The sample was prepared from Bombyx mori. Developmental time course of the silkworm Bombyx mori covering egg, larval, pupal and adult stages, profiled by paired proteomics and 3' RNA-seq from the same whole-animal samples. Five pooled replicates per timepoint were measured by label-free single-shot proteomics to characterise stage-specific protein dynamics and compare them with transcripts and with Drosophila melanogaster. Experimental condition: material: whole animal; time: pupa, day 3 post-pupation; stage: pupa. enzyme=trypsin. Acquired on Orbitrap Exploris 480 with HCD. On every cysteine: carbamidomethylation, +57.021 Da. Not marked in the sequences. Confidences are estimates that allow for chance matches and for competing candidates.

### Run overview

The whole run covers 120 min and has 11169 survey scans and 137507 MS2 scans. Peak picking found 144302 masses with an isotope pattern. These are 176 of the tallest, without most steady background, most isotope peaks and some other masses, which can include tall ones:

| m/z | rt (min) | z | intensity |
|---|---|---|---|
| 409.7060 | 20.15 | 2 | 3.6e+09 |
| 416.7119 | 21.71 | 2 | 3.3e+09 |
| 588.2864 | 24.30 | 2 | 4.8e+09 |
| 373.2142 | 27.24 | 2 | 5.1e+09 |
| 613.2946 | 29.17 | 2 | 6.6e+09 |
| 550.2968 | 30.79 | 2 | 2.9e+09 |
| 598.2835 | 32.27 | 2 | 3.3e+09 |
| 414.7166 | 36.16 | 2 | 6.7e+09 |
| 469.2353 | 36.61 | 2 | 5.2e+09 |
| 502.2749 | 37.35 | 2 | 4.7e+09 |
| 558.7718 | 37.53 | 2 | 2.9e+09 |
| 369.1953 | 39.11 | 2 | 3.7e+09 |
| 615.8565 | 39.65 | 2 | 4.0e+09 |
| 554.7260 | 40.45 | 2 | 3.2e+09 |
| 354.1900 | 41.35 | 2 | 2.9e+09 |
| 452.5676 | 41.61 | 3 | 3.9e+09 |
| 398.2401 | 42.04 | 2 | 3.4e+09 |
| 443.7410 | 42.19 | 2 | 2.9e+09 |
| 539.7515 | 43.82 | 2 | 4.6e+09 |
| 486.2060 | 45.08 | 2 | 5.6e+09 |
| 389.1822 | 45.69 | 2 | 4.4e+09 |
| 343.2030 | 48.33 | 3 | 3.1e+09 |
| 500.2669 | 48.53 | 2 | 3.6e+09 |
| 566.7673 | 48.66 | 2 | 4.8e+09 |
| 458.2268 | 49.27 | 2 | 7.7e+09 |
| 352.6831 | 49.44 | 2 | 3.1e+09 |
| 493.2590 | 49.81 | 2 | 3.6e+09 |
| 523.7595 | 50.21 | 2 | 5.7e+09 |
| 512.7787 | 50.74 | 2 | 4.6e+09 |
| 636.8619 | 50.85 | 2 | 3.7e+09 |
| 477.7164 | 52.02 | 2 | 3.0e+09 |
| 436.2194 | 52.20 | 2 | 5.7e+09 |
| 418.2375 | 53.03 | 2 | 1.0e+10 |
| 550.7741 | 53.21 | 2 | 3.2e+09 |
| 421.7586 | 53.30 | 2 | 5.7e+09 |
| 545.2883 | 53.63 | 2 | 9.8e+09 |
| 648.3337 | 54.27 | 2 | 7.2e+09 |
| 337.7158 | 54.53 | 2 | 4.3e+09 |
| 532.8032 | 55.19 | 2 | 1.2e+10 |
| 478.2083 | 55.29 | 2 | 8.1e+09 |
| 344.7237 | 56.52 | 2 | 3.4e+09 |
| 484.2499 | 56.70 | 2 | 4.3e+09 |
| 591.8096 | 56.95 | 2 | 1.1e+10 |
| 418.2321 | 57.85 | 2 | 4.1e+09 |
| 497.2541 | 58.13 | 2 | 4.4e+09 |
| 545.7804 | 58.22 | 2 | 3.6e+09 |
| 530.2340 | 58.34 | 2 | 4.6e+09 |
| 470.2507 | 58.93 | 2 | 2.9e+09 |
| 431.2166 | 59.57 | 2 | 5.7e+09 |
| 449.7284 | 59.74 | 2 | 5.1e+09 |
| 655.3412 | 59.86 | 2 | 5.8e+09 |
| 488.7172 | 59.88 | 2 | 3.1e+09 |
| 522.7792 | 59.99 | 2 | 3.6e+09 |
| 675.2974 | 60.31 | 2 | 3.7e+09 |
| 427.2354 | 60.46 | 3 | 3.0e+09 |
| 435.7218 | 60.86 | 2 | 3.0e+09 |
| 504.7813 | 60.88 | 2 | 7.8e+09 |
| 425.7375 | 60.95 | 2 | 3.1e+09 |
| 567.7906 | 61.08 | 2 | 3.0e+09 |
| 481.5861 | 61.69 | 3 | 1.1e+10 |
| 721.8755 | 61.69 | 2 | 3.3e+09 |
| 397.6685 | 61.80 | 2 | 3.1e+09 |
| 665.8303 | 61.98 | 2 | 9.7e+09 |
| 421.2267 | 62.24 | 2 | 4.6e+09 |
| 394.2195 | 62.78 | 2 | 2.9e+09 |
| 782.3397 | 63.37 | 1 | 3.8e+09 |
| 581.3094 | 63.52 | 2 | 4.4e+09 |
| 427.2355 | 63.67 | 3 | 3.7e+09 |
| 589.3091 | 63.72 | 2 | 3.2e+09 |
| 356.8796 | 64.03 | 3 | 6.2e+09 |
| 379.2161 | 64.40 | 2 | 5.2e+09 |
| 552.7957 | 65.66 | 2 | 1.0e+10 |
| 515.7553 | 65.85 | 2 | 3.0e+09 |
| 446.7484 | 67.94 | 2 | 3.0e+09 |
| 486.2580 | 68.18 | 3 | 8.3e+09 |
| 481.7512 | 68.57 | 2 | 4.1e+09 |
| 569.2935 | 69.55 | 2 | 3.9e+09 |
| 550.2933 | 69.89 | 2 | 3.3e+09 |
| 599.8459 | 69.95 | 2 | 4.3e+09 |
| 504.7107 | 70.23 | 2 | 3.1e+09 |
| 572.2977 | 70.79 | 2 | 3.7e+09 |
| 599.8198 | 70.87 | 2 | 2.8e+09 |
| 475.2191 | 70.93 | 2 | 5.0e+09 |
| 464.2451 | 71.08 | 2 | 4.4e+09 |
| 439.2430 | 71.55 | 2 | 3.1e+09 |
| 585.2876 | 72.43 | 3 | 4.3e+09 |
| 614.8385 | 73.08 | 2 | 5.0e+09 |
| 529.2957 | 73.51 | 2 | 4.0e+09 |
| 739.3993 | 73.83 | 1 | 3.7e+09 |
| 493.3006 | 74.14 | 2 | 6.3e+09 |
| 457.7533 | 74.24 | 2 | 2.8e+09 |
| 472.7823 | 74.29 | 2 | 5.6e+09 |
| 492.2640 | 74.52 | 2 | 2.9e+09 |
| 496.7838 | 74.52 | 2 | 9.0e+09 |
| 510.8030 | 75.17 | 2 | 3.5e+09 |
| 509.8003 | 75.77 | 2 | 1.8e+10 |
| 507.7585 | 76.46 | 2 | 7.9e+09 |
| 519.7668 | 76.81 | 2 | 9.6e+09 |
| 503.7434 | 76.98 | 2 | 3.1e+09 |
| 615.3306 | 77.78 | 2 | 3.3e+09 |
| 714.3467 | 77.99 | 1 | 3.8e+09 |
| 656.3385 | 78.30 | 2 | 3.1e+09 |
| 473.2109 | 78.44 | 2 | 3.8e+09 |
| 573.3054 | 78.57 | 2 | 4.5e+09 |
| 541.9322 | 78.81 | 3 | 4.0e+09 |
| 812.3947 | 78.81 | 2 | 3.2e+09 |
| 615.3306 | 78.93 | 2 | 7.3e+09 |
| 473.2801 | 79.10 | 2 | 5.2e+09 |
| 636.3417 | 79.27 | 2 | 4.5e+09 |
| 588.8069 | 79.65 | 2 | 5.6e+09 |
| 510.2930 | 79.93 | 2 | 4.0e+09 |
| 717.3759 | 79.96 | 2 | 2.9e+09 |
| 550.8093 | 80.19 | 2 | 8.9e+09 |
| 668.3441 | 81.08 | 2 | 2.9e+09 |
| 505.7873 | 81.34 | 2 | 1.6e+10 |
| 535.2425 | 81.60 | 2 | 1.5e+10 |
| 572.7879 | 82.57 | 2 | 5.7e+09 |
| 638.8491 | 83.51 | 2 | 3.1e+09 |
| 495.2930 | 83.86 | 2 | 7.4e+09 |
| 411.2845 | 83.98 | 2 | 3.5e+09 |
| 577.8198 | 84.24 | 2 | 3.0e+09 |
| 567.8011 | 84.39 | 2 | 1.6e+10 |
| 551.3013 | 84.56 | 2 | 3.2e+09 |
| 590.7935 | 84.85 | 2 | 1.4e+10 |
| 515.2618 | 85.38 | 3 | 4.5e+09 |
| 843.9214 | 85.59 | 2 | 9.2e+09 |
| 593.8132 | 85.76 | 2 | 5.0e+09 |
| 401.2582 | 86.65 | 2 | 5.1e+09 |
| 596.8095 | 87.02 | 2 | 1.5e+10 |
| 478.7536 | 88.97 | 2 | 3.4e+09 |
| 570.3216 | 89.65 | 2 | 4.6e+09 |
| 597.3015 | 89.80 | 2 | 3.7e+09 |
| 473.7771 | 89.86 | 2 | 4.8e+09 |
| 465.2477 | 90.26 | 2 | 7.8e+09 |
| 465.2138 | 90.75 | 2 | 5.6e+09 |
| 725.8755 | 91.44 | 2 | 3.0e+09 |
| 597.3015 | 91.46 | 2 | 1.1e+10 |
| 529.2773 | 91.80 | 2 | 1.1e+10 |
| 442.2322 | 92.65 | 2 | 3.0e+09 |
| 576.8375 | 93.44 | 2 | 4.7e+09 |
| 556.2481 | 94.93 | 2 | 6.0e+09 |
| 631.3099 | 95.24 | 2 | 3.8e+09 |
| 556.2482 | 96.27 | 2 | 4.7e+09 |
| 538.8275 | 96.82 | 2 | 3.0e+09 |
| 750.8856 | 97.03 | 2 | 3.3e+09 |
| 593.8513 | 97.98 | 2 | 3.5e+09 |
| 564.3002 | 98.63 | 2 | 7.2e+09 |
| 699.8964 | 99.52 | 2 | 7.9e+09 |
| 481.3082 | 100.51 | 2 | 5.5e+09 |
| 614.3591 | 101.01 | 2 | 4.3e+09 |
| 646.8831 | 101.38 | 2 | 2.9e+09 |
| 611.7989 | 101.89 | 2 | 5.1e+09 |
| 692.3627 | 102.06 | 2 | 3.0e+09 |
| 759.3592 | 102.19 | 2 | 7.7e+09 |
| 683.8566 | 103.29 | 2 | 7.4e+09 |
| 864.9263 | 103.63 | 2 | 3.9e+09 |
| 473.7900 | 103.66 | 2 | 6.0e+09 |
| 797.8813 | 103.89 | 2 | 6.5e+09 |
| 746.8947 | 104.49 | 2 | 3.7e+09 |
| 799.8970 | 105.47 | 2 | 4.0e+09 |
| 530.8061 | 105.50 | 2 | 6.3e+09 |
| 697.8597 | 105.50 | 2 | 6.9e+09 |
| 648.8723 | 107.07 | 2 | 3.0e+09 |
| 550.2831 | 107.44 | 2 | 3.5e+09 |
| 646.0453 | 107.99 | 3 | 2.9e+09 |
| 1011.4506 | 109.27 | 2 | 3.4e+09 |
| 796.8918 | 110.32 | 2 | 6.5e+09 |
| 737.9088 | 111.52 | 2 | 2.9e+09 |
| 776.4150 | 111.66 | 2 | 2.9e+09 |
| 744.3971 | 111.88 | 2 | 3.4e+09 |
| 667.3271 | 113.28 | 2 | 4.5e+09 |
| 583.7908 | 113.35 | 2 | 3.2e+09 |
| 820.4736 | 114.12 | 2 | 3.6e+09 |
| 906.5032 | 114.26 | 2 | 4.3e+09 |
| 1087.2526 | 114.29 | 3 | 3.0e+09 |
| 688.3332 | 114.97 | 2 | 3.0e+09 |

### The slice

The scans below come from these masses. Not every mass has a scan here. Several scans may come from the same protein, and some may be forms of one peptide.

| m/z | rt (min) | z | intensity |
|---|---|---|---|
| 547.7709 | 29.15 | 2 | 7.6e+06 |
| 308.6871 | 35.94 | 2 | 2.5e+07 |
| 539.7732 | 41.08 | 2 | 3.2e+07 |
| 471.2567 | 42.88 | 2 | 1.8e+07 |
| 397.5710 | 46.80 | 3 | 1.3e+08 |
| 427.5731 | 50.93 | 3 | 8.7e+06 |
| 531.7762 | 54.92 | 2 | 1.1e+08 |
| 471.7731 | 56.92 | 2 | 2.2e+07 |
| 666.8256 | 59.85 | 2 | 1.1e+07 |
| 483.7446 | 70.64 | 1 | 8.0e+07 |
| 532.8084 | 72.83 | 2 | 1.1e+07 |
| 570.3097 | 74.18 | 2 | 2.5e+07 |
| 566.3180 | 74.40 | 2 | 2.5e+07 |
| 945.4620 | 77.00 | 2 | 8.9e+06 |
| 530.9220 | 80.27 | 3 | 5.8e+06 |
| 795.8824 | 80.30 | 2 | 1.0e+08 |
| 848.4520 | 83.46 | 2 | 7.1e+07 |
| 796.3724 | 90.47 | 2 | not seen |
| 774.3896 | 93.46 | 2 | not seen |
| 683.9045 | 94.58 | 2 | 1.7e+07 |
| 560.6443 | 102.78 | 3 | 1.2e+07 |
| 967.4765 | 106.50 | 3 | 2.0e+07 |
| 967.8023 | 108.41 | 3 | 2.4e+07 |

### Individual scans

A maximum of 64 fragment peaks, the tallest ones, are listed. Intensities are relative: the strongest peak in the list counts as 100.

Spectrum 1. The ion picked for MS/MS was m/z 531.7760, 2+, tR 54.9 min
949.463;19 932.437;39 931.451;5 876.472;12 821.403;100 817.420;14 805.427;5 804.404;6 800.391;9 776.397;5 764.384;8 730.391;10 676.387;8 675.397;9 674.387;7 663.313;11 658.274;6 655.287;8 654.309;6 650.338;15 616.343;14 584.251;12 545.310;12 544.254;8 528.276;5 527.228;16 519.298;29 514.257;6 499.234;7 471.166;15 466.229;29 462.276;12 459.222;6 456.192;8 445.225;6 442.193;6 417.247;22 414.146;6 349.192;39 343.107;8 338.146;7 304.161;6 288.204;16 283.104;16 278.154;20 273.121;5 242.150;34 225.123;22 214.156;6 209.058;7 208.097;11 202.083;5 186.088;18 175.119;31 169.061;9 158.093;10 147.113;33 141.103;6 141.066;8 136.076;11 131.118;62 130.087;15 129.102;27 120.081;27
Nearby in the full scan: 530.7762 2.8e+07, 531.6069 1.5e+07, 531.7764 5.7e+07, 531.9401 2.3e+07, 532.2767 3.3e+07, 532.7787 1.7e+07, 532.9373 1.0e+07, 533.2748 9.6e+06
Assignment: IQGNMGLAMK - almost certain, 99%
Protein: Sterol carrier protein 2 (SCPx, Q2QAJ8)
Peak assignments: 147.113 -> y_1, 278.154 -> y_2, 349.192 -> y_3, 462.276 -> y_4, 519.298 -> y_5, 650.338 -> y_6, 764.384 -> y_7, 821.403 -> y_8, 949.463 -> y_9, 242.150 -> b_2, 544.254 -> b_5, 129.102 -> y_1-H2O, 130.087 -> y_1-NH3, 932.437 -> y_9-NH3, 225.123 -> b_2-NH3, 527.228 -> b_5-NH3, 584.251 -> b_6-NH3, 214.156 -> a_2, 158.093 -> internal QG-CO, 186.088 -> internal QG

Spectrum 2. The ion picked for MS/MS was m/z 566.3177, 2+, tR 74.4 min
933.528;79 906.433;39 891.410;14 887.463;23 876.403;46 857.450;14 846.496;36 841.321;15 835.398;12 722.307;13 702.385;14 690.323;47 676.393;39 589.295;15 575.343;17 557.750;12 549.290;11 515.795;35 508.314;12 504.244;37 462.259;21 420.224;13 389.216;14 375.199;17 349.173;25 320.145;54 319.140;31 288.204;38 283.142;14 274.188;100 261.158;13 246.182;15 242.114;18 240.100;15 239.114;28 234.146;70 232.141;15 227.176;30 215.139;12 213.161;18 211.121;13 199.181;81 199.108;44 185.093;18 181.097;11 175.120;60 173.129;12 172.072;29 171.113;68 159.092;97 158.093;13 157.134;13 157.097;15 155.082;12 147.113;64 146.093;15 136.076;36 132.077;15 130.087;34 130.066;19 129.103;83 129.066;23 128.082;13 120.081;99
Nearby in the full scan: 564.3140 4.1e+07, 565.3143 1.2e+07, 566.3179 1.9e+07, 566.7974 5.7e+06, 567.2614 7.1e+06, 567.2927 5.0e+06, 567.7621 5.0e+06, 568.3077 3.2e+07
Assignment: TPSGLTLLDSK - almost certain, 99%
Protein: Tyrosine-protein phosphatase non-receptor type 23 (A0A8R2HT77)
Peak assignments: 147.113 -> y_1, 234.146 -> y_2, 349.173 -> y_3, 462.259 -> y_4, 575.343 -> y_5, 676.393 -> y_6, 846.496 -> y_8, 933.528 -> y_9, 515.795 -> y_10²⁺, 199.108 -> b_2, 129.103 -> y_1-H2O, 130.087 -> y_1-NH3, 181.097 -> b_2-H2O, 171.113 -> a_2, 242.114 -> internal PSG
Probable co-eluting peptide: QQWWDDVR (2+), giving 175.120 -> y_1, 274.188 -> y_2, 389.216 -> y_3, 504.244 -> y_4, 690.323 -> y_5, 876.403 -> y_6

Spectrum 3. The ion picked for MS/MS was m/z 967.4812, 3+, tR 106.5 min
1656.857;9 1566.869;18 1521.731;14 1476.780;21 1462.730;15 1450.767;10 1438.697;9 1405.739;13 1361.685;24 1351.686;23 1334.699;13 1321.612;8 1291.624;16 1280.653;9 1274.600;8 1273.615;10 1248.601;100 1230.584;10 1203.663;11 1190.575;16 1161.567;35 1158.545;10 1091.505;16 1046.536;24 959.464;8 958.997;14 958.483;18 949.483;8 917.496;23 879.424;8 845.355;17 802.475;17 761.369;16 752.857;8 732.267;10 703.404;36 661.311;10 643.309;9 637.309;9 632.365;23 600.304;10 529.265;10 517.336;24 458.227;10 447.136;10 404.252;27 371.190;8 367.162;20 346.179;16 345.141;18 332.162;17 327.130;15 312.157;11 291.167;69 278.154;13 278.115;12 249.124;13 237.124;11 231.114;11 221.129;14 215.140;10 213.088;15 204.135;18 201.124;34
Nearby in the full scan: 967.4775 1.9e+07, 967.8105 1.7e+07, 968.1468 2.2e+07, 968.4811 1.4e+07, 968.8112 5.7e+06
Assignment: VTYNGSEKPDVTFTISDEDVADLISGK - highly likely, 90%
Protein: Sterol carrier protein 2 (SCPx, Q2QAJ8)
Peak assignments: 204.135 -> y_2, 291.167 -> y_3, 404.252 -> y_4, 517.336 -> y_5, 632.365 -> y_6, 703.404 -> y_7, 802.475 -> y_8, 917.496 -> y_9, 1046.536 -> y_10, 1161.567 -> y_11, 1248.601 -> y_12, 1361.685 -> y_13, 1462.730 -> y_14, 201.124 -> b_2, 879.424 -> b_8, 1091.505 -> b_10, 1190.575 -> b_11, 1291.624 -> b_12, 1438.697 -> b_13, 1230.584 -> y_12-H2O, 346.179 -> b_3-H2O, 1273.615 -> b_12-H2O, 1274.600 -> b_12-NH3, 637.309 -> b_12-H2O²⁺, 1521.731 -> b_14-H2O, 761.369 -> b_14-H2O²⁺, 213.088 -> internal PD, 215.140 -> internal TI, 221.129 -> internal TF-CO, 231.114 -> internal TF-H2O, 249.124 -> internal TF, 278.115 -> internal YN, 312.157 -> internal PDV, 447.136 -> internal SDED

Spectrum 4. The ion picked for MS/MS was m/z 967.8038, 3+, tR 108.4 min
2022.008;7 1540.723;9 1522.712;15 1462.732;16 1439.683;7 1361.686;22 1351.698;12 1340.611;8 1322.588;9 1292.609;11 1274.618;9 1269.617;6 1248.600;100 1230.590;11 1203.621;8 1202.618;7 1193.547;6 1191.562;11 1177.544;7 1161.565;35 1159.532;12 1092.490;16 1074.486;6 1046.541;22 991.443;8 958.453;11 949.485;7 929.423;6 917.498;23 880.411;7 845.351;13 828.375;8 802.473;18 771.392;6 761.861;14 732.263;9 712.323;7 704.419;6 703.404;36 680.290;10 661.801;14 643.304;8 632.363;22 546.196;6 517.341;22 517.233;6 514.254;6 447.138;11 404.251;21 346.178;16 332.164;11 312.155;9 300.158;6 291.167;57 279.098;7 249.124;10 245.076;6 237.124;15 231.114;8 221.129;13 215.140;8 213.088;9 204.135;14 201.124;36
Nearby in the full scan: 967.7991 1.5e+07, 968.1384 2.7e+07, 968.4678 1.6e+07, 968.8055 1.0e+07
Compared with scan 3, the neutral mass is about 0.97 Da heavier. The peaks in common include that scan's y_7, y_8, y_9, y_10, y_11, y_12, y_13 and y_14. Shifted by that mass: scan 3's b_8 to 880.411, b_10 to 1092.490, b_11 to 1191.562, b_12 to 1292.609, b_13 to 1439.683.
Assignment: VTYN[Deamidated]GSEKPDVTFTISDEDVADLISGK - highly likely, 95%
Protein: Sterol carrier protein 2 (SCPx, Q2QAJ8)
Peak assignments: 204.135 -> y_2, 291.167 -> y_3, 404.251 -> y_4, 517.341 -> y_5, 632.363 -> y_6, 703.404 -> y_7, 802.473 -> y_8, 917.498 -> y_9, 1046.541 -> y_10, 1161.565 -> y_11, 1248.600 -> y_12, 1361.686 -> y_13, 1462.732 -> y_14, 2022.008 -> y_19, 1269.617 -> y_24²⁺, 201.124 -> b_2, 880.411 -> b_8, 1092.490 -> b_10, 1191.562 -> b_11, 1292.609 -> b_12, 1439.683 -> b_13, 1540.723 -> b_14, 1230.590 -> y_12-H2O, 346.178 -> b_3-H2O, 1074.486 -> b_10-H2O, 1522.712 -> b_14-H2O, 761.861 -> b_14-H2O²⁺, 213.088 -> internal PD, 215.140 -> internal TI, 221.129 -> internal TF-CO, 231.114 -> internal TF-H2O, 245.076 -> internal DE, 249.124 -> internal TF, 279.098 -> internal YN[Deamidated], 300.158 -> internal ADL, 312.155 -> internal PDV, 447.138 -> internal SDED

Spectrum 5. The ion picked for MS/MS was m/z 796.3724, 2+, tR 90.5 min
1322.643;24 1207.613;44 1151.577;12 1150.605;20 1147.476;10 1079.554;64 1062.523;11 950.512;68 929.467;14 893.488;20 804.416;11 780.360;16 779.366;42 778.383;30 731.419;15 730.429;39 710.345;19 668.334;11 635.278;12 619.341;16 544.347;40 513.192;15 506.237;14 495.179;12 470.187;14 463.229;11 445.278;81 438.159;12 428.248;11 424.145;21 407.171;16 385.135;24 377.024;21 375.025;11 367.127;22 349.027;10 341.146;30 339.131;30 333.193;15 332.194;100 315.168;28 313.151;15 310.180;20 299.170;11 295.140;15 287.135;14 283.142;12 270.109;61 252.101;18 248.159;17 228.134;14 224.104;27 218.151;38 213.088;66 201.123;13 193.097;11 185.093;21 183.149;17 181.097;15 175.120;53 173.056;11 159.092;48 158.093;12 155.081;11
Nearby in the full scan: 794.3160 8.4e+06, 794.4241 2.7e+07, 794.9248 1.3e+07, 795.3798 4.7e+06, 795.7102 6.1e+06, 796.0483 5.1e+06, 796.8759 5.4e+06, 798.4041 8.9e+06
Assignment: N[Deamidated]GPDGAEGYWVINAK - almost certain, 99%
Protein: Sterol carrier protein 2 (SCPx, Q2QAJ8)
Peak assignments: 218.151 -> y_2, 332.194 -> y_3, 445.278 -> y_4, 544.347 -> y_5, 730.429 -> y_6, 893.488 -> y_7, 950.512 -> y_8, 1079.554 -> y_9, 1150.605 -> y_10, 1207.613 -> y_11, 1322.643 -> y_12, 710.345 -> y_13²⁺, 173.056 -> b_2, 270.109 -> b_3, 385.135 -> b_4, 513.192 -> b_6, 1147.476 -> b_11, 201.123 -> y_2-NH3, 315.168 -> y_3-NH3, 428.248 -> y_4-NH3, 1062.523 -> y_9-NH3, 252.101 -> b_3-H2O, 367.127 -> b_4-H2O, 424.145 -> b_5-H2O, 495.179 -> b_6-H2O, 155.081 -> internal GP, 185.093 -> internal PD-CO, 213.088 -> internal PD, 228.134 -> internal IN, 299.170 -> internal INA, 341.146 -> internal PDGA, 407.171 -> internal GYW, 470.187 -> internal PDGAE, 506.237 -> internal GYWV, 159.092 -> Imm-W

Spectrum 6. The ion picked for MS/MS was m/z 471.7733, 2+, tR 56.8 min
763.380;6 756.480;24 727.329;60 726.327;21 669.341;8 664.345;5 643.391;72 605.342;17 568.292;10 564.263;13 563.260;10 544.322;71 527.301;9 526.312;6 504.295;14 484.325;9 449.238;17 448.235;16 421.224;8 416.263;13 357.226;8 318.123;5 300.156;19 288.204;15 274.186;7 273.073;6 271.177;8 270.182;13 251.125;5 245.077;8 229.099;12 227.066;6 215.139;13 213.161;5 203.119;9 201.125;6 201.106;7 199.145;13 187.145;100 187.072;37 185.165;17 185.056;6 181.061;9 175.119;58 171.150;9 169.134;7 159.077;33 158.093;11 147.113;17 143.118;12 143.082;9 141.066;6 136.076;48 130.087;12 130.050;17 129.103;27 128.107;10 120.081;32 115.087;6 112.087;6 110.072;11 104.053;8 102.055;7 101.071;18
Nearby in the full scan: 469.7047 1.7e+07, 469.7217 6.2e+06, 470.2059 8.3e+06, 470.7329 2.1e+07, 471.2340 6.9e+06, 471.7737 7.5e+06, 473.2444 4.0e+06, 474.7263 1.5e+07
Assignment: DALVQQLR - almost certain, 99%
Protein: Tyrosine-protein phosphatase non-receptor type 23 (A0A8R2HT77)
Peak assignments: 175.119 -> y_1, 288.204 -> y_2, 416.263 -> y_3, 544.322 -> y_4, 643.391 -> y_5, 756.480 -> y_6, 187.072 -> b_2, 300.156 -> b_3, 158.093 -> y_1-NH3, 271.177 -> y_2-NH3, 526.312 -> y_4-H2O, 527.301 -> y_4-NH3, 159.077 -> a_2, 101.071 -> Imm-Q, 112.087 -> Imm-R-NH3

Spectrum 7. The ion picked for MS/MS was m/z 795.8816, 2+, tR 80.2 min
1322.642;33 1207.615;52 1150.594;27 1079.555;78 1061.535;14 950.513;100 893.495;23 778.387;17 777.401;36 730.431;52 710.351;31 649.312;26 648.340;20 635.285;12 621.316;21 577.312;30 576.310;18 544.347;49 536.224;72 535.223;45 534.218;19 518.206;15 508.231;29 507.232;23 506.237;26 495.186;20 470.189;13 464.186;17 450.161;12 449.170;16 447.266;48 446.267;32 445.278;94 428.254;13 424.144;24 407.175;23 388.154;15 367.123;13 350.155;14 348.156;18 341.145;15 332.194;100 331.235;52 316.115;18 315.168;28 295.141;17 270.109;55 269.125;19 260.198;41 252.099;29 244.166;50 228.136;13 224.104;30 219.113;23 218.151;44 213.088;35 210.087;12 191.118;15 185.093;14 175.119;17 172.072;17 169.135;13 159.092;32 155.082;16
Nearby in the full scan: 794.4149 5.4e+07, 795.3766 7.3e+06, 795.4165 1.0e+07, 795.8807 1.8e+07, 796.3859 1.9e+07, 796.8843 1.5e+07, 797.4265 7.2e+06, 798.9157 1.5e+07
Relative to scan 5, the neutral mass is about 0.98 Da lighter. Shared peaks include that scan's y_6, y_7, y_8, y_9, y_10, y_11, y_12 and y_13²⁺. Shifted by that mass: that scan's b_2 to 172.072, b_3 to 269.125.
Assignment: NGPDGAEGYWVINAK - almost certain, 99%
Protein: Sterol carrier protein 2 (SCPx, Q2QAJ8)
Peak assignments: 218.151 -> y_2, 332.194 -> y_3, 445.278 -> y_4, 544.347 -> y_5, 730.431 -> y_6, 893.495 -> y_7, 950.513 -> y_8, 1079.555 -> y_9, 1150.594 -> y_10, 1207.615 -> y_11, 1322.642 -> y_12, 710.351 -> y_13²⁺, 172.072 -> b_2, 269.125 -> b_3, 315.168 -> y_3-NH3, 428.254 -> y_4-NH3, 252.099 -> b_3-NH3, 367.123 -> b_4-NH3, 424.144 -> b_5-NH3, 495.186 -> b_6-NH3, 155.082 -> internal GP, 185.093 -> internal PD-CO, 213.088 -> internal PD, 228.136 -> internal IN, 270.109 -> internal GPD, 341.145 -> internal PDGA, 407.175 -> internal GYW, 470.189 -> internal PDGAE, 506.237 -> internal GYWV, 159.092 -> Imm-W

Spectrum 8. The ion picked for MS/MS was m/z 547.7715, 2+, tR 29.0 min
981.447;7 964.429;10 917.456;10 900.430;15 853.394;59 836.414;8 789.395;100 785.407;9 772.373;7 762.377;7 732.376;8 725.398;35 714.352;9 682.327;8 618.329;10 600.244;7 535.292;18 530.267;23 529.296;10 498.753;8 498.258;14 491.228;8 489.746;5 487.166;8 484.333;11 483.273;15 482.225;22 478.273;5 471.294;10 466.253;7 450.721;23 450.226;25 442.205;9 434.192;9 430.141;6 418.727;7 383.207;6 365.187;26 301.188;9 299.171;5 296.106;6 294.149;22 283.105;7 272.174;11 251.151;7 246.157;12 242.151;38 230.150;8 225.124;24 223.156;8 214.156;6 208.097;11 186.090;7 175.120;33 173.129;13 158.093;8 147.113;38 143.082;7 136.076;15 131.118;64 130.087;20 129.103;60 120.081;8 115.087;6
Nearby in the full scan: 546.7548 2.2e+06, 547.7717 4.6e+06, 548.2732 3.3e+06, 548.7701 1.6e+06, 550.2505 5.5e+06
Compared with scan 1, this peptide measures about 31.99 Da heavier. Shared peaks include scan 1's b_2 and y_1. Shifted by that mass: scan 1's y_6 to 682.327, y_8 to 853.394, y_9 to 981.447.
Assignment: IQGNM[Oxidation]GLAM[Oxidation]K - almost certain, 99%
Protein: Sterol carrier protein 2 (SCPx, Q2QAJ8)
Peak assignments: 147.113 -> y_1, 294.149 -> y_2, 365.187 -> y_3, 478.273 -> y_4, 535.292 -> y_5, 682.327 -> y_6, 853.394 -> y_8, 981.447 -> y_9, 491.228 -> y_9²⁺, 242.151 -> b_2, 299.171 -> b_3, 129.103 -> y_1-H2O, 130.087 -> y_1-NH3, 230.150 -> y_2-CH4SO, 301.188 -> y_3-CH4SO, 471.294 -> y_5-CH4SO, 618.329 -> y_6-CH4SO, 732.376 -> y_7-CH4SO, 789.395 -> y_8-CH4SO, 917.456 -> y_9-CH4SO, 964.429 -> y_9-NH3, 225.124 -> b_2-NH3, 600.244 -> b_6-NH3, 214.156 -> a_2

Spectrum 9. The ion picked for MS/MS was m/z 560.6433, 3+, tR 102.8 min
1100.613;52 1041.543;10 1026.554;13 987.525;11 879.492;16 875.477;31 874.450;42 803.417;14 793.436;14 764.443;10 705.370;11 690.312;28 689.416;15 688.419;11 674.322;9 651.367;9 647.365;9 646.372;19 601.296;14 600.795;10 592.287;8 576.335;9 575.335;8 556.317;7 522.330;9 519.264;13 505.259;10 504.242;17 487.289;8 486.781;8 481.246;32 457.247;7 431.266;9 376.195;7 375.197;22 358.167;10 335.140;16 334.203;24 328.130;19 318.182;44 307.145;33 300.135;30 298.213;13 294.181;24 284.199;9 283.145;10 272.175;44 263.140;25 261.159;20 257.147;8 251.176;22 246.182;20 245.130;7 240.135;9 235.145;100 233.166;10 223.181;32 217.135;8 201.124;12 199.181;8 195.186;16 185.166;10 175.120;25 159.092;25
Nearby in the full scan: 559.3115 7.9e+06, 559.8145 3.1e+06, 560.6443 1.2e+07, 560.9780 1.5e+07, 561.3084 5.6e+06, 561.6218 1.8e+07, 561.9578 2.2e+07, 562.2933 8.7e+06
Assignment: VAFYQLAAEKLAEAR - less likely, 25%
Protein: Tyrosine-protein phosphatase non-receptor type 23 (A0A8R2HT77), if the peptide is right
Peak assignments: 175.120 -> y_1, 375.197 -> y_3, 318.182 -> b_3, 481.246 -> b_4

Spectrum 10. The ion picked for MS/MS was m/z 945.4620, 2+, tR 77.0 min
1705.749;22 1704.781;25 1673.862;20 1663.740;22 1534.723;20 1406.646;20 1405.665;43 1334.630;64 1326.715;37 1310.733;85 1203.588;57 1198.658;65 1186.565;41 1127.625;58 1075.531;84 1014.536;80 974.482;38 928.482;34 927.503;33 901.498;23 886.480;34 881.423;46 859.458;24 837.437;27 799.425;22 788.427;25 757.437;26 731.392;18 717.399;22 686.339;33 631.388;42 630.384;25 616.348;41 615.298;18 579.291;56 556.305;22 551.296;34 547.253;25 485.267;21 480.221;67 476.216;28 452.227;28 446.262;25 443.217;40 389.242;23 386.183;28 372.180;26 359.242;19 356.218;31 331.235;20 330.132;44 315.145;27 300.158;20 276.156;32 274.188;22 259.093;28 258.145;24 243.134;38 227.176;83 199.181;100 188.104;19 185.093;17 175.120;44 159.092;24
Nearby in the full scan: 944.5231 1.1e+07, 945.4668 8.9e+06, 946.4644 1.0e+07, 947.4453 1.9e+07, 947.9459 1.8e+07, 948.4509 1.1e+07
Assignment: ILEEAMQTDQDNLIEK - almost certain, 99%
Protein: Sterol carrier protein 2 (SCPx, Q2QAJ8)
Peak assignments: 276.156 -> y_2, 389.242 -> y_3, 731.392 -> y_6, 859.458 -> y_7, 974.482 -> y_8, 1075.531 -> y_9, 1203.588 -> y_10, 1334.630 -> y_11, 1405.665 -> y_12, 1534.723 -> y_13, 1663.740 -> y_14, 227.176 -> b_2, 356.218 -> b_3, 485.267 -> b_4, 556.305 -> b_5, 258.145 -> y_2-H2O, 1186.565 -> y_10-NH3, 199.181 -> a_2, 330.132 -> internal EEA, 372.180 -> internal LEE, 443.217 -> internal LEEA

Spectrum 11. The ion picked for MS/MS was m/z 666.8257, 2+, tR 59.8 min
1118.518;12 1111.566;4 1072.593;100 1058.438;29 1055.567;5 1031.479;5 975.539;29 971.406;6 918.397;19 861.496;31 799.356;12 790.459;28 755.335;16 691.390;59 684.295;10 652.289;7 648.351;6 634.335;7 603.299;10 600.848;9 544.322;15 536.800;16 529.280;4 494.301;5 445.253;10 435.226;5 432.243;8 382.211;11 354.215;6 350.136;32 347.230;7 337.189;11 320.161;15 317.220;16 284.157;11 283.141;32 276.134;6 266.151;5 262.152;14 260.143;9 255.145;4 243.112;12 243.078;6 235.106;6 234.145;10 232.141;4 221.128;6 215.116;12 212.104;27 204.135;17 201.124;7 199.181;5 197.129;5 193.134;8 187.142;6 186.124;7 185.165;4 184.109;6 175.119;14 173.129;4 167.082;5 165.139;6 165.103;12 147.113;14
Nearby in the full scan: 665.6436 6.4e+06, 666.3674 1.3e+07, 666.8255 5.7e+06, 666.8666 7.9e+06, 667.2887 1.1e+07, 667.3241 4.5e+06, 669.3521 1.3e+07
Assignment: LTSLYASYGDSR - highly likely, 90%
Protein: Tyrosine-protein phosphatase non-receptor type 23 (A0A8R2HT77)
Peak assignments: 175.119 -> y_1, 262.152 -> y_2, 684.295 -> y_6, 755.335 -> y_7, 918.397 -> y_8, 1031.479 -> y_9, 1118.518 -> y_10, 197.129 -> b_2-H2O, 284.157 -> b_3-H2O, 187.142 -> a_2
Probable co-eluting peptide: MKPNAVFVNVGR (2+), giving 232.141 -> y_2, 260.143 -> b_2, 445.253 -> y_4, 544.322 -> y_5, 691.390 -> y_6, 790.459 -> y_7, 861.496 -> y_8, 975.539 -> y_9, 1072.593 -> y_10

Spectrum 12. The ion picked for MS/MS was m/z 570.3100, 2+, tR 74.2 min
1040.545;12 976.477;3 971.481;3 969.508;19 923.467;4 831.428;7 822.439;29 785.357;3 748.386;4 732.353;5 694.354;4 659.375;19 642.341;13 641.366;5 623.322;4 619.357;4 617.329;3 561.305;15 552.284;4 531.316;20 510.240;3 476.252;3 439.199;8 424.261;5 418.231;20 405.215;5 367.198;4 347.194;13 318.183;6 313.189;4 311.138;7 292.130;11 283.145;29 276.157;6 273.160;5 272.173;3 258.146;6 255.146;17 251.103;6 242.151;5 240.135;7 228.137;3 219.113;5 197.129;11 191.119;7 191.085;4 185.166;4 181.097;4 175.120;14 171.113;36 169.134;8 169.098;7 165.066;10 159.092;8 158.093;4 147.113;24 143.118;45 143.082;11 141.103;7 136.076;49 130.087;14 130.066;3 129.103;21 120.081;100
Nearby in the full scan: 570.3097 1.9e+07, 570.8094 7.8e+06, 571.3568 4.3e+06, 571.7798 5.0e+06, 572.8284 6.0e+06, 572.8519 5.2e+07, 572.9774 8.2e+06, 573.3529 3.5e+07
Assignment: VAFYQLAAEK - almost certain, 99%
Protein: Tyrosine-protein phosphatase non-receptor type 23 (A0A8R2HT77)
Peak assignments: 147.113 -> y_1, 276.157 -> y_2, 347.194 -> y_3, 418.231 -> y_4, 531.316 -> y_5, 659.375 -> y_6, 822.439 -> y_7, 969.508 -> y_8, 1040.545 -> y_9, 171.113 -> b_2, 318.183 -> b_3, 129.103 -> y_1-H2O, 130.087 -> y_1-NH3, 258.146 -> y_2-H2O, 641.366 -> y_6-H2O, 476.252 -> y_8-H2O²⁺, 976.477 -> b_9-NH3, 143.118 -> a_2, 561.305 -> p-H2O²⁺, 143.082 -> internal AA, 191.119 -> internal AF-CO, 219.113 -> internal AF, 242.151 -> internal QL, 283.145 -> internal FY-CO, 292.130 -> internal YQ, 311.138 -> internal FY, 313.189 -> internal QLA, 405.215 -> internal YQL, 439.199 -> internal FYQ, 510.240 -> internal AFYQ, 552.284 -> internal FYQL, 120.081 -> Imm-F, 136.076 -> Imm-Y

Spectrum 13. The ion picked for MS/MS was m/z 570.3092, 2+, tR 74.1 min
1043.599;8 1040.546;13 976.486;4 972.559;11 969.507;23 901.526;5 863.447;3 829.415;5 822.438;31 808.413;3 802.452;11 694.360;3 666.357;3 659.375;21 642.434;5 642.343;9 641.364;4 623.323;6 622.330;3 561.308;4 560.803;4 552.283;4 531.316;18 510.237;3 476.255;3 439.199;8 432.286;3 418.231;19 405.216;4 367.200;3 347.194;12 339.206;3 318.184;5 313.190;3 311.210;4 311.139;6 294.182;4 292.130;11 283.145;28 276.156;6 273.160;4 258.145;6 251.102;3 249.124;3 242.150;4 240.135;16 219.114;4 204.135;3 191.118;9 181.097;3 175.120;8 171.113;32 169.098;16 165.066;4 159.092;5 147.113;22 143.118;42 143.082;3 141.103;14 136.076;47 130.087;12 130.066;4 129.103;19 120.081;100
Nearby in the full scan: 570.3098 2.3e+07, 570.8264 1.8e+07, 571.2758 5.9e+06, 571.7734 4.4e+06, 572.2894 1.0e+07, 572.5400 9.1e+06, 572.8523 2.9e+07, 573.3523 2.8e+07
Same precursor as scan 12 and at about the same time. Recurring here: that scan's y_2, y_3, y_4, y_5, y_6, y_7, y_8 and y_9.
Assignment: VAFYQLAAEK - almost certain, 99%
Protein: Tyrosine-protein phosphatase non-receptor type 23 (A0A8R2HT77)
Peak assignments: 147.113 -> y_1, 276.156 -> y_2, 347.194 -> y_3, 418.231 -> y_4, 531.316 -> y_5, 659.375 -> y_6, 822.438 -> y_7, 969.507 -> y_8, 1040.546 -> y_9, 171.113 -> b_2, 318.184 -> b_3, 129.103 -> y_1-H2O, 130.087 -> y_1-NH3, 258.145 -> y_2-H2O, 641.364 -> y_6-H2O, 642.343 -> y_6-NH3, 476.255 -> y_8-H2O²⁺, 976.486 -> b_9-NH3, 143.118 -> a_2, 561.308 -> p-H2O²⁺, 143.082 -> internal AA, 191.118 -> internal AF-CO, 219.114 -> internal AF, 242.150 -> internal QL, 283.145 -> internal FY-CO, 292.130 -> internal YQ, 311.139 -> internal FY, 313.190 -> internal QLA, 405.216 -> internal YQL, 439.199 -> internal FYQ, 510.237 -> internal AFYQ, 552.283 -> internal FYQL, 120.081 -> Imm-F, 136.076 -> Imm-Y

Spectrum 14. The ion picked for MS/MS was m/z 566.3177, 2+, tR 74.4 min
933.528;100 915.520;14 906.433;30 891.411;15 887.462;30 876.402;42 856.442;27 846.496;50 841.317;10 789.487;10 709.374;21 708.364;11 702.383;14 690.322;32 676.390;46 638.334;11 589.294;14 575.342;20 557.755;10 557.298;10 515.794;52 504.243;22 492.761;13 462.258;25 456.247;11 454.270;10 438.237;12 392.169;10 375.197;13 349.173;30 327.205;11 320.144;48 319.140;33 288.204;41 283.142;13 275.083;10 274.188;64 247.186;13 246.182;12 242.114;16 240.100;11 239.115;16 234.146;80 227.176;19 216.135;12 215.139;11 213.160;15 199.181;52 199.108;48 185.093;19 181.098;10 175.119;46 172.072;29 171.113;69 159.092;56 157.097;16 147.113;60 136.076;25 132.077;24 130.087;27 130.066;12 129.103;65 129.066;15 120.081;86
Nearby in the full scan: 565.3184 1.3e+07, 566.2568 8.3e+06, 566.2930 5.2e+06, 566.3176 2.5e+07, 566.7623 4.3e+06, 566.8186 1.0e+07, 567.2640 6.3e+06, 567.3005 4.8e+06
Same precursor as scan 2 and at about the same time. Shared peaks include scan 2's y_2, y_3, y_4, y_5, y_6, y_8, y_9 and y_10²⁺.
Assignment: TPSGLTLLDSK - almost certain, 99%
Protein: Tyrosine-protein phosphatase non-receptor type 23 (A0A8R2HT77)
Peak assignments: 147.113 -> y_1, 234.146 -> y_2, 349.173 -> y_3, 462.258 -> y_4, 575.342 -> y_5, 676.390 -> y_6, 846.496 -> y_8, 933.528 -> y_9, 515.794 -> y_10²⁺, 199.108 -> b_2, 456.247 -> b_5, 557.298 -> b_6, 129.103 -> y_1-H2O, 130.087 -> y_1-NH3, 216.135 -> y_2-H2O, 915.520 -> y_9-H2O, 181.098 -> b_2-H2O, 438.237 -> b_5-H2O, 171.113 -> a_2, 242.114 -> internal PSG

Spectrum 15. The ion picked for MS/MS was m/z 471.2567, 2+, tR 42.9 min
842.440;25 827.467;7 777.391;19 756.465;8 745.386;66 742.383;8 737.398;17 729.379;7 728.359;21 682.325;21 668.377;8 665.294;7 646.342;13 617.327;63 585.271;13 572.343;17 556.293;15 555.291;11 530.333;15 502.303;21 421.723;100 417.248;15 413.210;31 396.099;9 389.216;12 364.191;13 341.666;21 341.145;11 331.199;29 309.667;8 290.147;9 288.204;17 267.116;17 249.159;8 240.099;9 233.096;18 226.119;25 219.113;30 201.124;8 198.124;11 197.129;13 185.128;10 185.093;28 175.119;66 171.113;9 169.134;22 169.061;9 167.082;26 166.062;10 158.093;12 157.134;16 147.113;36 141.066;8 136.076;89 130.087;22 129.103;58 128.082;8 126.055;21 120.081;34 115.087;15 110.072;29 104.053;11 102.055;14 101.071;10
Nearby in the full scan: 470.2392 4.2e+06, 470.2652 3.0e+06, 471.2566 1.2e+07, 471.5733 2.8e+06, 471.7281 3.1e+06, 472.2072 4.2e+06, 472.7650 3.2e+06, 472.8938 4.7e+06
Assignment: VPQDIVDR - almost certain, 99%
Protein: Tyrosine-protein phosphatase non-receptor type 23 (A0A8R2HT77)
Peak assignments: 175.119 -> y_1, 290.147 -> y_2, 389.216 -> y_3, 502.303 -> y_4, 617.327 -> y_5, 745.386 -> y_6, 842.440 -> y_7, 421.723 -> y_7²⁺, 197.129 -> b_2, 158.093 -> y_1-NH3, 728.359 -> y_6-NH3, 364.191 -> y_6-H2O²⁺, 413.210 -> y_7-NH3²⁺, 169.134 -> a_2, 341.145 -> internal PQD, 101.071 -> Imm-Q

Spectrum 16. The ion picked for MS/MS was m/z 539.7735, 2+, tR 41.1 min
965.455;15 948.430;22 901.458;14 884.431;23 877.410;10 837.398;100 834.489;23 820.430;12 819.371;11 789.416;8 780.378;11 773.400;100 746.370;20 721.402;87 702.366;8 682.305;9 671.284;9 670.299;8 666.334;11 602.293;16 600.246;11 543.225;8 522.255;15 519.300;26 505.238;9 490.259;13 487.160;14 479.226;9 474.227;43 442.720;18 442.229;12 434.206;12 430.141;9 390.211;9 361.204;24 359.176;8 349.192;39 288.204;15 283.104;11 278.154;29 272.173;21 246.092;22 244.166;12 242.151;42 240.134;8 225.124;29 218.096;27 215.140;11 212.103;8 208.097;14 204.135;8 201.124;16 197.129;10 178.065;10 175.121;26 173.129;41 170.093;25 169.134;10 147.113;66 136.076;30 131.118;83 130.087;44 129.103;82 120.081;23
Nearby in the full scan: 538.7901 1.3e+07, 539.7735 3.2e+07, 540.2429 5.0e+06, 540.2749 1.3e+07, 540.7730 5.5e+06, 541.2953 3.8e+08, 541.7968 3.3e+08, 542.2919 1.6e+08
Compared with scan 8, the neutral mass is about 16.00 Da lighter. Shared peaks include scan 8's b_2 and y_1. Shifted by that mass: that scan's y_2 to 278.154, y_3 to 349.192, y_5 to 519.300, y_6 to 666.334, y_8 to 837.398.
Assignment: IQGNM[Oxidation]GLAMK - almost certain, 99%
Protein: Sterol carrier protein 2 (SCPx, Q2QAJ8)
Peak assignments: 147.113 -> y_1, 278.154 -> y_2, 349.192 -> y_3, 519.300 -> y_5, 666.334 -> y_6, 780.378 -> y_7, 837.398 -> y_8, 965.455 -> y_9, 242.151 -> b_2, 129.103 -> y_1-H2O, 130.087 -> y_1-NH3, 773.400 -> y_8-CH4SO, 901.458 -> y_9-CH4SO, 948.430 -> y_9-NH3, 225.124 -> b_2-NH3, 543.225 -> b_5-NH3, 600.246 -> b_6-NH3

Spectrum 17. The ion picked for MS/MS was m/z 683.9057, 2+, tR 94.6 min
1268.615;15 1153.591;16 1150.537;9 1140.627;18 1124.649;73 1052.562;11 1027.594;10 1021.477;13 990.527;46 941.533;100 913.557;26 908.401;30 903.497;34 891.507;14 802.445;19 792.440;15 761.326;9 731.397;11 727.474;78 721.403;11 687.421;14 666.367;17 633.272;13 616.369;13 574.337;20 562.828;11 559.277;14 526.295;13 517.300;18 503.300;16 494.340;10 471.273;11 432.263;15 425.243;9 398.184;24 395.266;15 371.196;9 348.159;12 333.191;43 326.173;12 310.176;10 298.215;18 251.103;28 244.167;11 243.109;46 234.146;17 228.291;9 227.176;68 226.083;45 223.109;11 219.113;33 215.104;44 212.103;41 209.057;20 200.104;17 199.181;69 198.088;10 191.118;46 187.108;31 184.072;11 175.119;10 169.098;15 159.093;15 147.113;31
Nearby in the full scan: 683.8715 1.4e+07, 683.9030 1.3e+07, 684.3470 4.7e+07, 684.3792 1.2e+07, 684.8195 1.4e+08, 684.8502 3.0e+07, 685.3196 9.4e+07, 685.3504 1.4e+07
Assignment: LLAQPLDVLQEK - highly likely, 90%
Protein: Tyrosine-protein phosphatase non-receptor type 23 (A0A8R2HT77)
Peak assignments: 147.113 -> y_1, 517.300 -> y_4, 616.369 -> y_5, 731.397 -> y_6, 941.533 -> y_8, 471.273 -> y_8²⁺, 1140.627 -> y_10, 227.176 -> b_2, 298.215 -> b_3, 1052.562 -> y_9-NH3, 526.295 -> y_9-H2O²⁺, 199.181 -> a_2, 326.173 -> internal PLD, 371.196 -> internal LQE, 425.243 -> internal PLDV
Probable co-eluting peptide: VDYSTDLAAVWK (2+), giving 215.104 -> b_2, 333.191 -> y_2, 432.263 -> y_3, 503.300 -> y_4, 574.337 -> y_5, 687.421 -> y_6, 802.445 -> y_7, 903.497 -> y_8, 990.527 -> y_9, 1153.591 -> y_10, 1268.615 -> y_11

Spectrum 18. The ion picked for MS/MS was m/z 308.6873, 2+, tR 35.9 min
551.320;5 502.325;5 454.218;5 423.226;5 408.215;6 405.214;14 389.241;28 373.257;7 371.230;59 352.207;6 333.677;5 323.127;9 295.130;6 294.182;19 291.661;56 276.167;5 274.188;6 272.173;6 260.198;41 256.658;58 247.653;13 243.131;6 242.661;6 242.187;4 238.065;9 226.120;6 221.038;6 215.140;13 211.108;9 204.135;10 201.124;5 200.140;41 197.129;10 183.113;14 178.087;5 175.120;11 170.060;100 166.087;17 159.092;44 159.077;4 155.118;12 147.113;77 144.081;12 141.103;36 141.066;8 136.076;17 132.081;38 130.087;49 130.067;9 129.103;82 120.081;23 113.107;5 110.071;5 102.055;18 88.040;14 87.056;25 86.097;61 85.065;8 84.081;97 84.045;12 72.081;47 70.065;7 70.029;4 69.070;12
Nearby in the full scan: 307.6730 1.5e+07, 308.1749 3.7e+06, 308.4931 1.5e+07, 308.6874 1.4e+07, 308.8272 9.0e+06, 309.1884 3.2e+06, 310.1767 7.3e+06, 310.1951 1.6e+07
Assignment: unknown

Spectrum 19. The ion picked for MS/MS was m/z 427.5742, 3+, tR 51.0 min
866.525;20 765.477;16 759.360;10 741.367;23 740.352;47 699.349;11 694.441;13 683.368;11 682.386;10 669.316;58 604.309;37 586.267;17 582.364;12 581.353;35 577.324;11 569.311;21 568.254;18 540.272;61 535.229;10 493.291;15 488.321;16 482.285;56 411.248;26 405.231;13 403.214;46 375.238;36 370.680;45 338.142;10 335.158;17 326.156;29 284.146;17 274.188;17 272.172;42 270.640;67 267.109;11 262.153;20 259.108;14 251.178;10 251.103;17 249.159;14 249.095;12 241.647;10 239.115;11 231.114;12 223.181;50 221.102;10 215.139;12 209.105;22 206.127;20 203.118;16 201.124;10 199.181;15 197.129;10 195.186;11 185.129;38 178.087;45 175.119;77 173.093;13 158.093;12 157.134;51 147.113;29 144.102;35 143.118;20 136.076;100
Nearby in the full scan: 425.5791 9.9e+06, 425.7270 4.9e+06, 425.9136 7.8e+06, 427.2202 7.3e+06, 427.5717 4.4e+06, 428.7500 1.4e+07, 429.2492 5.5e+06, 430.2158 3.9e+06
Assignment: LSHNVNQLLSR - more likely than not, 70%
Protein: Tyrosine-protein phosphatase non-receptor type 23 (A0A8R2HT77), if the peptide is right
Peak assignments: 175.119 -> y_1, 262.153 -> y_2, 375.238 -> y_3, 488.321 -> y_4, 201.124 -> b_2, 158.093 -> y_1-NH3

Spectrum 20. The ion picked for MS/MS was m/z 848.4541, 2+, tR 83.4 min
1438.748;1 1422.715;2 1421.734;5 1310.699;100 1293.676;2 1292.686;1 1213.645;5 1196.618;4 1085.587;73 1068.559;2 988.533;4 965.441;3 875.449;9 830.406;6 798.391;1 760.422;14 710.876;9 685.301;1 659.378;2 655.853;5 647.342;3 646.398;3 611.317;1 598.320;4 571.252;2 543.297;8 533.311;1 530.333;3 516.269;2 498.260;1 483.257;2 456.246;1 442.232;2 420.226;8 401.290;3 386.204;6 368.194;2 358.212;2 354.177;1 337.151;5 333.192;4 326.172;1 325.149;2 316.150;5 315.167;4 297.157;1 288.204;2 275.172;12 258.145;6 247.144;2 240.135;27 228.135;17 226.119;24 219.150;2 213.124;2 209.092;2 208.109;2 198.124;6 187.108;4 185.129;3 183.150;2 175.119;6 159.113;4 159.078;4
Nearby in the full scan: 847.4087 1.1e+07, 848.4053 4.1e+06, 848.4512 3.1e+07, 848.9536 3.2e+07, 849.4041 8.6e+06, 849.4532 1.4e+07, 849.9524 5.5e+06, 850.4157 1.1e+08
Assignment: ASVQPQPLDTEELIR - more likely than not, 75%
Peak assignments: 175.119 -> y_1, 288.204 -> y_2, 401.290 -> y_3, 530.333 -> y_4, 659.378 -> y_5, 760.422 -> y_6, 875.449 -> y_7, 988.533 -> y_8, 1085.587 -> y_9, 543.297 -> y_9²⁺, 1213.645 -> y_10, 1310.699 -> y_11, 655.853 -> y_11²⁺, 1438.748 -> y_12, 159.078 -> b_2, 258.145 -> b_3, 386.204 -> b_4, 483.257 -> b_5, 611.317 -> b_6, 1068.559 -> y_9-NH3, 1196.618 -> y_10-NH3, 598.320 -> y_10-H2O²⁺, 1292.686 -> y_11-H2O, 1293.676 -> y_11-NH3, 647.342 -> y_11-NH3²⁺, 1421.734 -> y_12-NH3, 710.876 -> y_12-H2O²⁺, 240.135 -> b_3-H2O, 368.194 -> b_4-H2O, 358.212 -> a_4, 159.113 -> internal SV-CO, 187.108 -> internal SV, 198.124 -> internal QP-CO, 226.119 -> internal QP, 228.135 -> internal VQ, 297.157 -> internal SVQ-H2O, 315.167 -> internal SVQ, 326.172 -> internal PLD, 354.177 -> internal QPQ, 685.301 -> internal PLDTEE

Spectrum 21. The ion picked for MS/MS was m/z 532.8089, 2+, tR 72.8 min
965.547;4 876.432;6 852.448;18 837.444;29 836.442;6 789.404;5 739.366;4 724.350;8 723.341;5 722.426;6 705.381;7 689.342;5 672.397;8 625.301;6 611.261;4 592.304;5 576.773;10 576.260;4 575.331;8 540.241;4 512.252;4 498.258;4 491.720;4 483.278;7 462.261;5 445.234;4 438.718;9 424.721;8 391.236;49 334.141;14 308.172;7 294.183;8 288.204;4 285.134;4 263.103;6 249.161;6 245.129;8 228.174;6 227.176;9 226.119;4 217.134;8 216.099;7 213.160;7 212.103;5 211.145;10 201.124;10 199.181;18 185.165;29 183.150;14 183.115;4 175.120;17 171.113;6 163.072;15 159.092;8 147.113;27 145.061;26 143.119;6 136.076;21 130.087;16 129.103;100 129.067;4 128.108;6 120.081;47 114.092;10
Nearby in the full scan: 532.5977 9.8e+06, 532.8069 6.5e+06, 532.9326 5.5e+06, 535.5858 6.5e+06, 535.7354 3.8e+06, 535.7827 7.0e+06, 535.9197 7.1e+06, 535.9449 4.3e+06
Assignment: VKDFAIPFK - highly likely, 90%
Protein: Salivary secreted peptide (A0A8R2APW2)
Peak assignments: 147.113 -> y_1, 294.183 -> y_2, 391.236 -> y_3, 722.426 -> y_6, 965.547 -> y_8, 483.278 -> y_8²⁺, 228.174 -> b_2, 129.103 -> y_1-H2O, 130.087 -> y_1-NH3, 211.145 -> b_2-NH3, 334.141 -> internal DFA, 120.081 -> Imm-F

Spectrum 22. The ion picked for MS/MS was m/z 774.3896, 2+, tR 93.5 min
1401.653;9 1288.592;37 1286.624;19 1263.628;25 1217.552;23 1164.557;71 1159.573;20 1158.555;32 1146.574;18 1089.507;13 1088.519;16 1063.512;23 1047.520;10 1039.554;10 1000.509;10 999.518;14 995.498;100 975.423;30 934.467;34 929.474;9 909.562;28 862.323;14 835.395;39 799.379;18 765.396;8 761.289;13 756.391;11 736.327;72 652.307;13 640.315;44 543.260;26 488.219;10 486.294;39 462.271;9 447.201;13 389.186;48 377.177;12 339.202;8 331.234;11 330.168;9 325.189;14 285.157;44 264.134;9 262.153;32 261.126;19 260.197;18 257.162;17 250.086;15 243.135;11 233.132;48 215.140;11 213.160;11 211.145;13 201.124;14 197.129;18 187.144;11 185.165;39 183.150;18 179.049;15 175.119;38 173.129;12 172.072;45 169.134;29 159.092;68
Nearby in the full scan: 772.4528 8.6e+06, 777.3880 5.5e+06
Assignment: GNIVTEVVPFDDSR - almost certain, 99%
Protein: Tyrosine-protein phosphatase non-receptor type 23 (A0A8R2HT77)
Peak assignments: 175.119 -> y_1, 262.153 -> y_2, 377.177 -> y_3, 736.327 -> y_6, 835.395 -> y_7, 934.467 -> y_8, 1063.512 -> y_9, 1164.557 -> y_10, 1263.628 -> y_11, 172.072 -> b_2, 285.157 -> b_3, 1286.624 -> b_12, 1039.554 -> b_10-NH3, 257.162 -> a_3, 765.396 -> p-H2O²⁺, 330.168 -> internal VTE

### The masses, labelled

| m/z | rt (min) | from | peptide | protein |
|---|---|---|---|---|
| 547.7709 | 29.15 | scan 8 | IQGNM[Oxidation]GLAM[Oxidation]K | SCPx |
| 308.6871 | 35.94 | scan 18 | not assigned | - |
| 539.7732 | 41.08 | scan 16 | IQGNM[Oxidation]GLAMK | SCPx |
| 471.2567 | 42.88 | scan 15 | VPQDIVDR | Tyrosine-protein phosphatase non-receptor type 23 (A0A8R2HT77) |
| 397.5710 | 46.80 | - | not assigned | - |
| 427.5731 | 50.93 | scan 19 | LSHNVNQLLSR (uncertain) | Tyrosine-protein phosphatase non-receptor type 23 (A0A8R2HT77), if the peptide is right |
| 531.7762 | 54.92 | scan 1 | IQGNMGLAMK | SCPx |
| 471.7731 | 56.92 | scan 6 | DALVQQLR | Tyrosine-protein phosphatase non-receptor type 23 (A0A8R2HT77) |
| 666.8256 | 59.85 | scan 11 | LTSLYASYGDSR | Tyrosine-protein phosphatase non-receptor type 23 (A0A8R2HT77) |
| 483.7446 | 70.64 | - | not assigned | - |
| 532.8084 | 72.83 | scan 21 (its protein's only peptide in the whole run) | VKDFAIPFK | Salivary secreted peptide (A0A8R2APW2) (rests on one peptide) |
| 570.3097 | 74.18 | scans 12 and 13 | VAFYQLAAEK | Tyrosine-protein phosphatase non-receptor type 23 (A0A8R2HT77) |
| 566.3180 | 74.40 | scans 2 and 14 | TPSGLTLLDSK | Tyrosine-protein phosphatase non-receptor type 23 (A0A8R2HT77) |
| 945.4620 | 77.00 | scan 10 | ILEEAMQTDQDNLIEK | SCPx |
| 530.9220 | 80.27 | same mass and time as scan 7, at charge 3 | NGPDGAEGYWVINAK | SCPx |
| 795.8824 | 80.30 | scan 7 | NGPDGAEGYWVINAK | SCPx |
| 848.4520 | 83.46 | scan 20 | ASVQPQPLDTEELIR (uncertain) | - |
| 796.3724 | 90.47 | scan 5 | N[Deamidated]GPDGAEGYWVINAK | SCPx |
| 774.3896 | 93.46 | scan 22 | GNIVTEVVPFDDSR | Tyrosine-protein phosphatase non-receptor type 23 (A0A8R2HT77) |
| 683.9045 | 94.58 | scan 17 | LLAQPLDVLQEK | Tyrosine-protein phosphatase non-receptor type 23 (A0A8R2HT77) |
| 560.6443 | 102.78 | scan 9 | VAFYQLAAEKLAEAR (only a guess) | Tyrosine-protein phosphatase non-receptor type 23 (A0A8R2HT77), if the peptide is right |
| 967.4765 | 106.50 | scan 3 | VTYNGSEKPDVTFTISDEDVADLISGK | SCPx |
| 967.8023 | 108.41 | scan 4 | VTYN[Deamidated]GSEKPDVTFTISDEDVADLISGK | SCPx |

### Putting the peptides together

- Scans 1, 3, 4, 5, 7, 8, 10 and 16: 4 peptides of Sterol carrier protein 2 (SCPx, Q2QAJ8). These scans cover residues 422-437, 448-462, 468-494 and 508-517 of its 536 residues.
- Scans 2, 6, 11, 12, 13, 14, 15, 17 and 22: 7 peptides of Tyrosine-protein phosphatase non-receptor type 23 (A0A8R2HT77). These scans cover residues 276-285, 423-430, 529-540, 573-580, 631-642, 1431-1441 and 1467-1480 of its 1775 residues. Scans 9 and 19 may belong here too.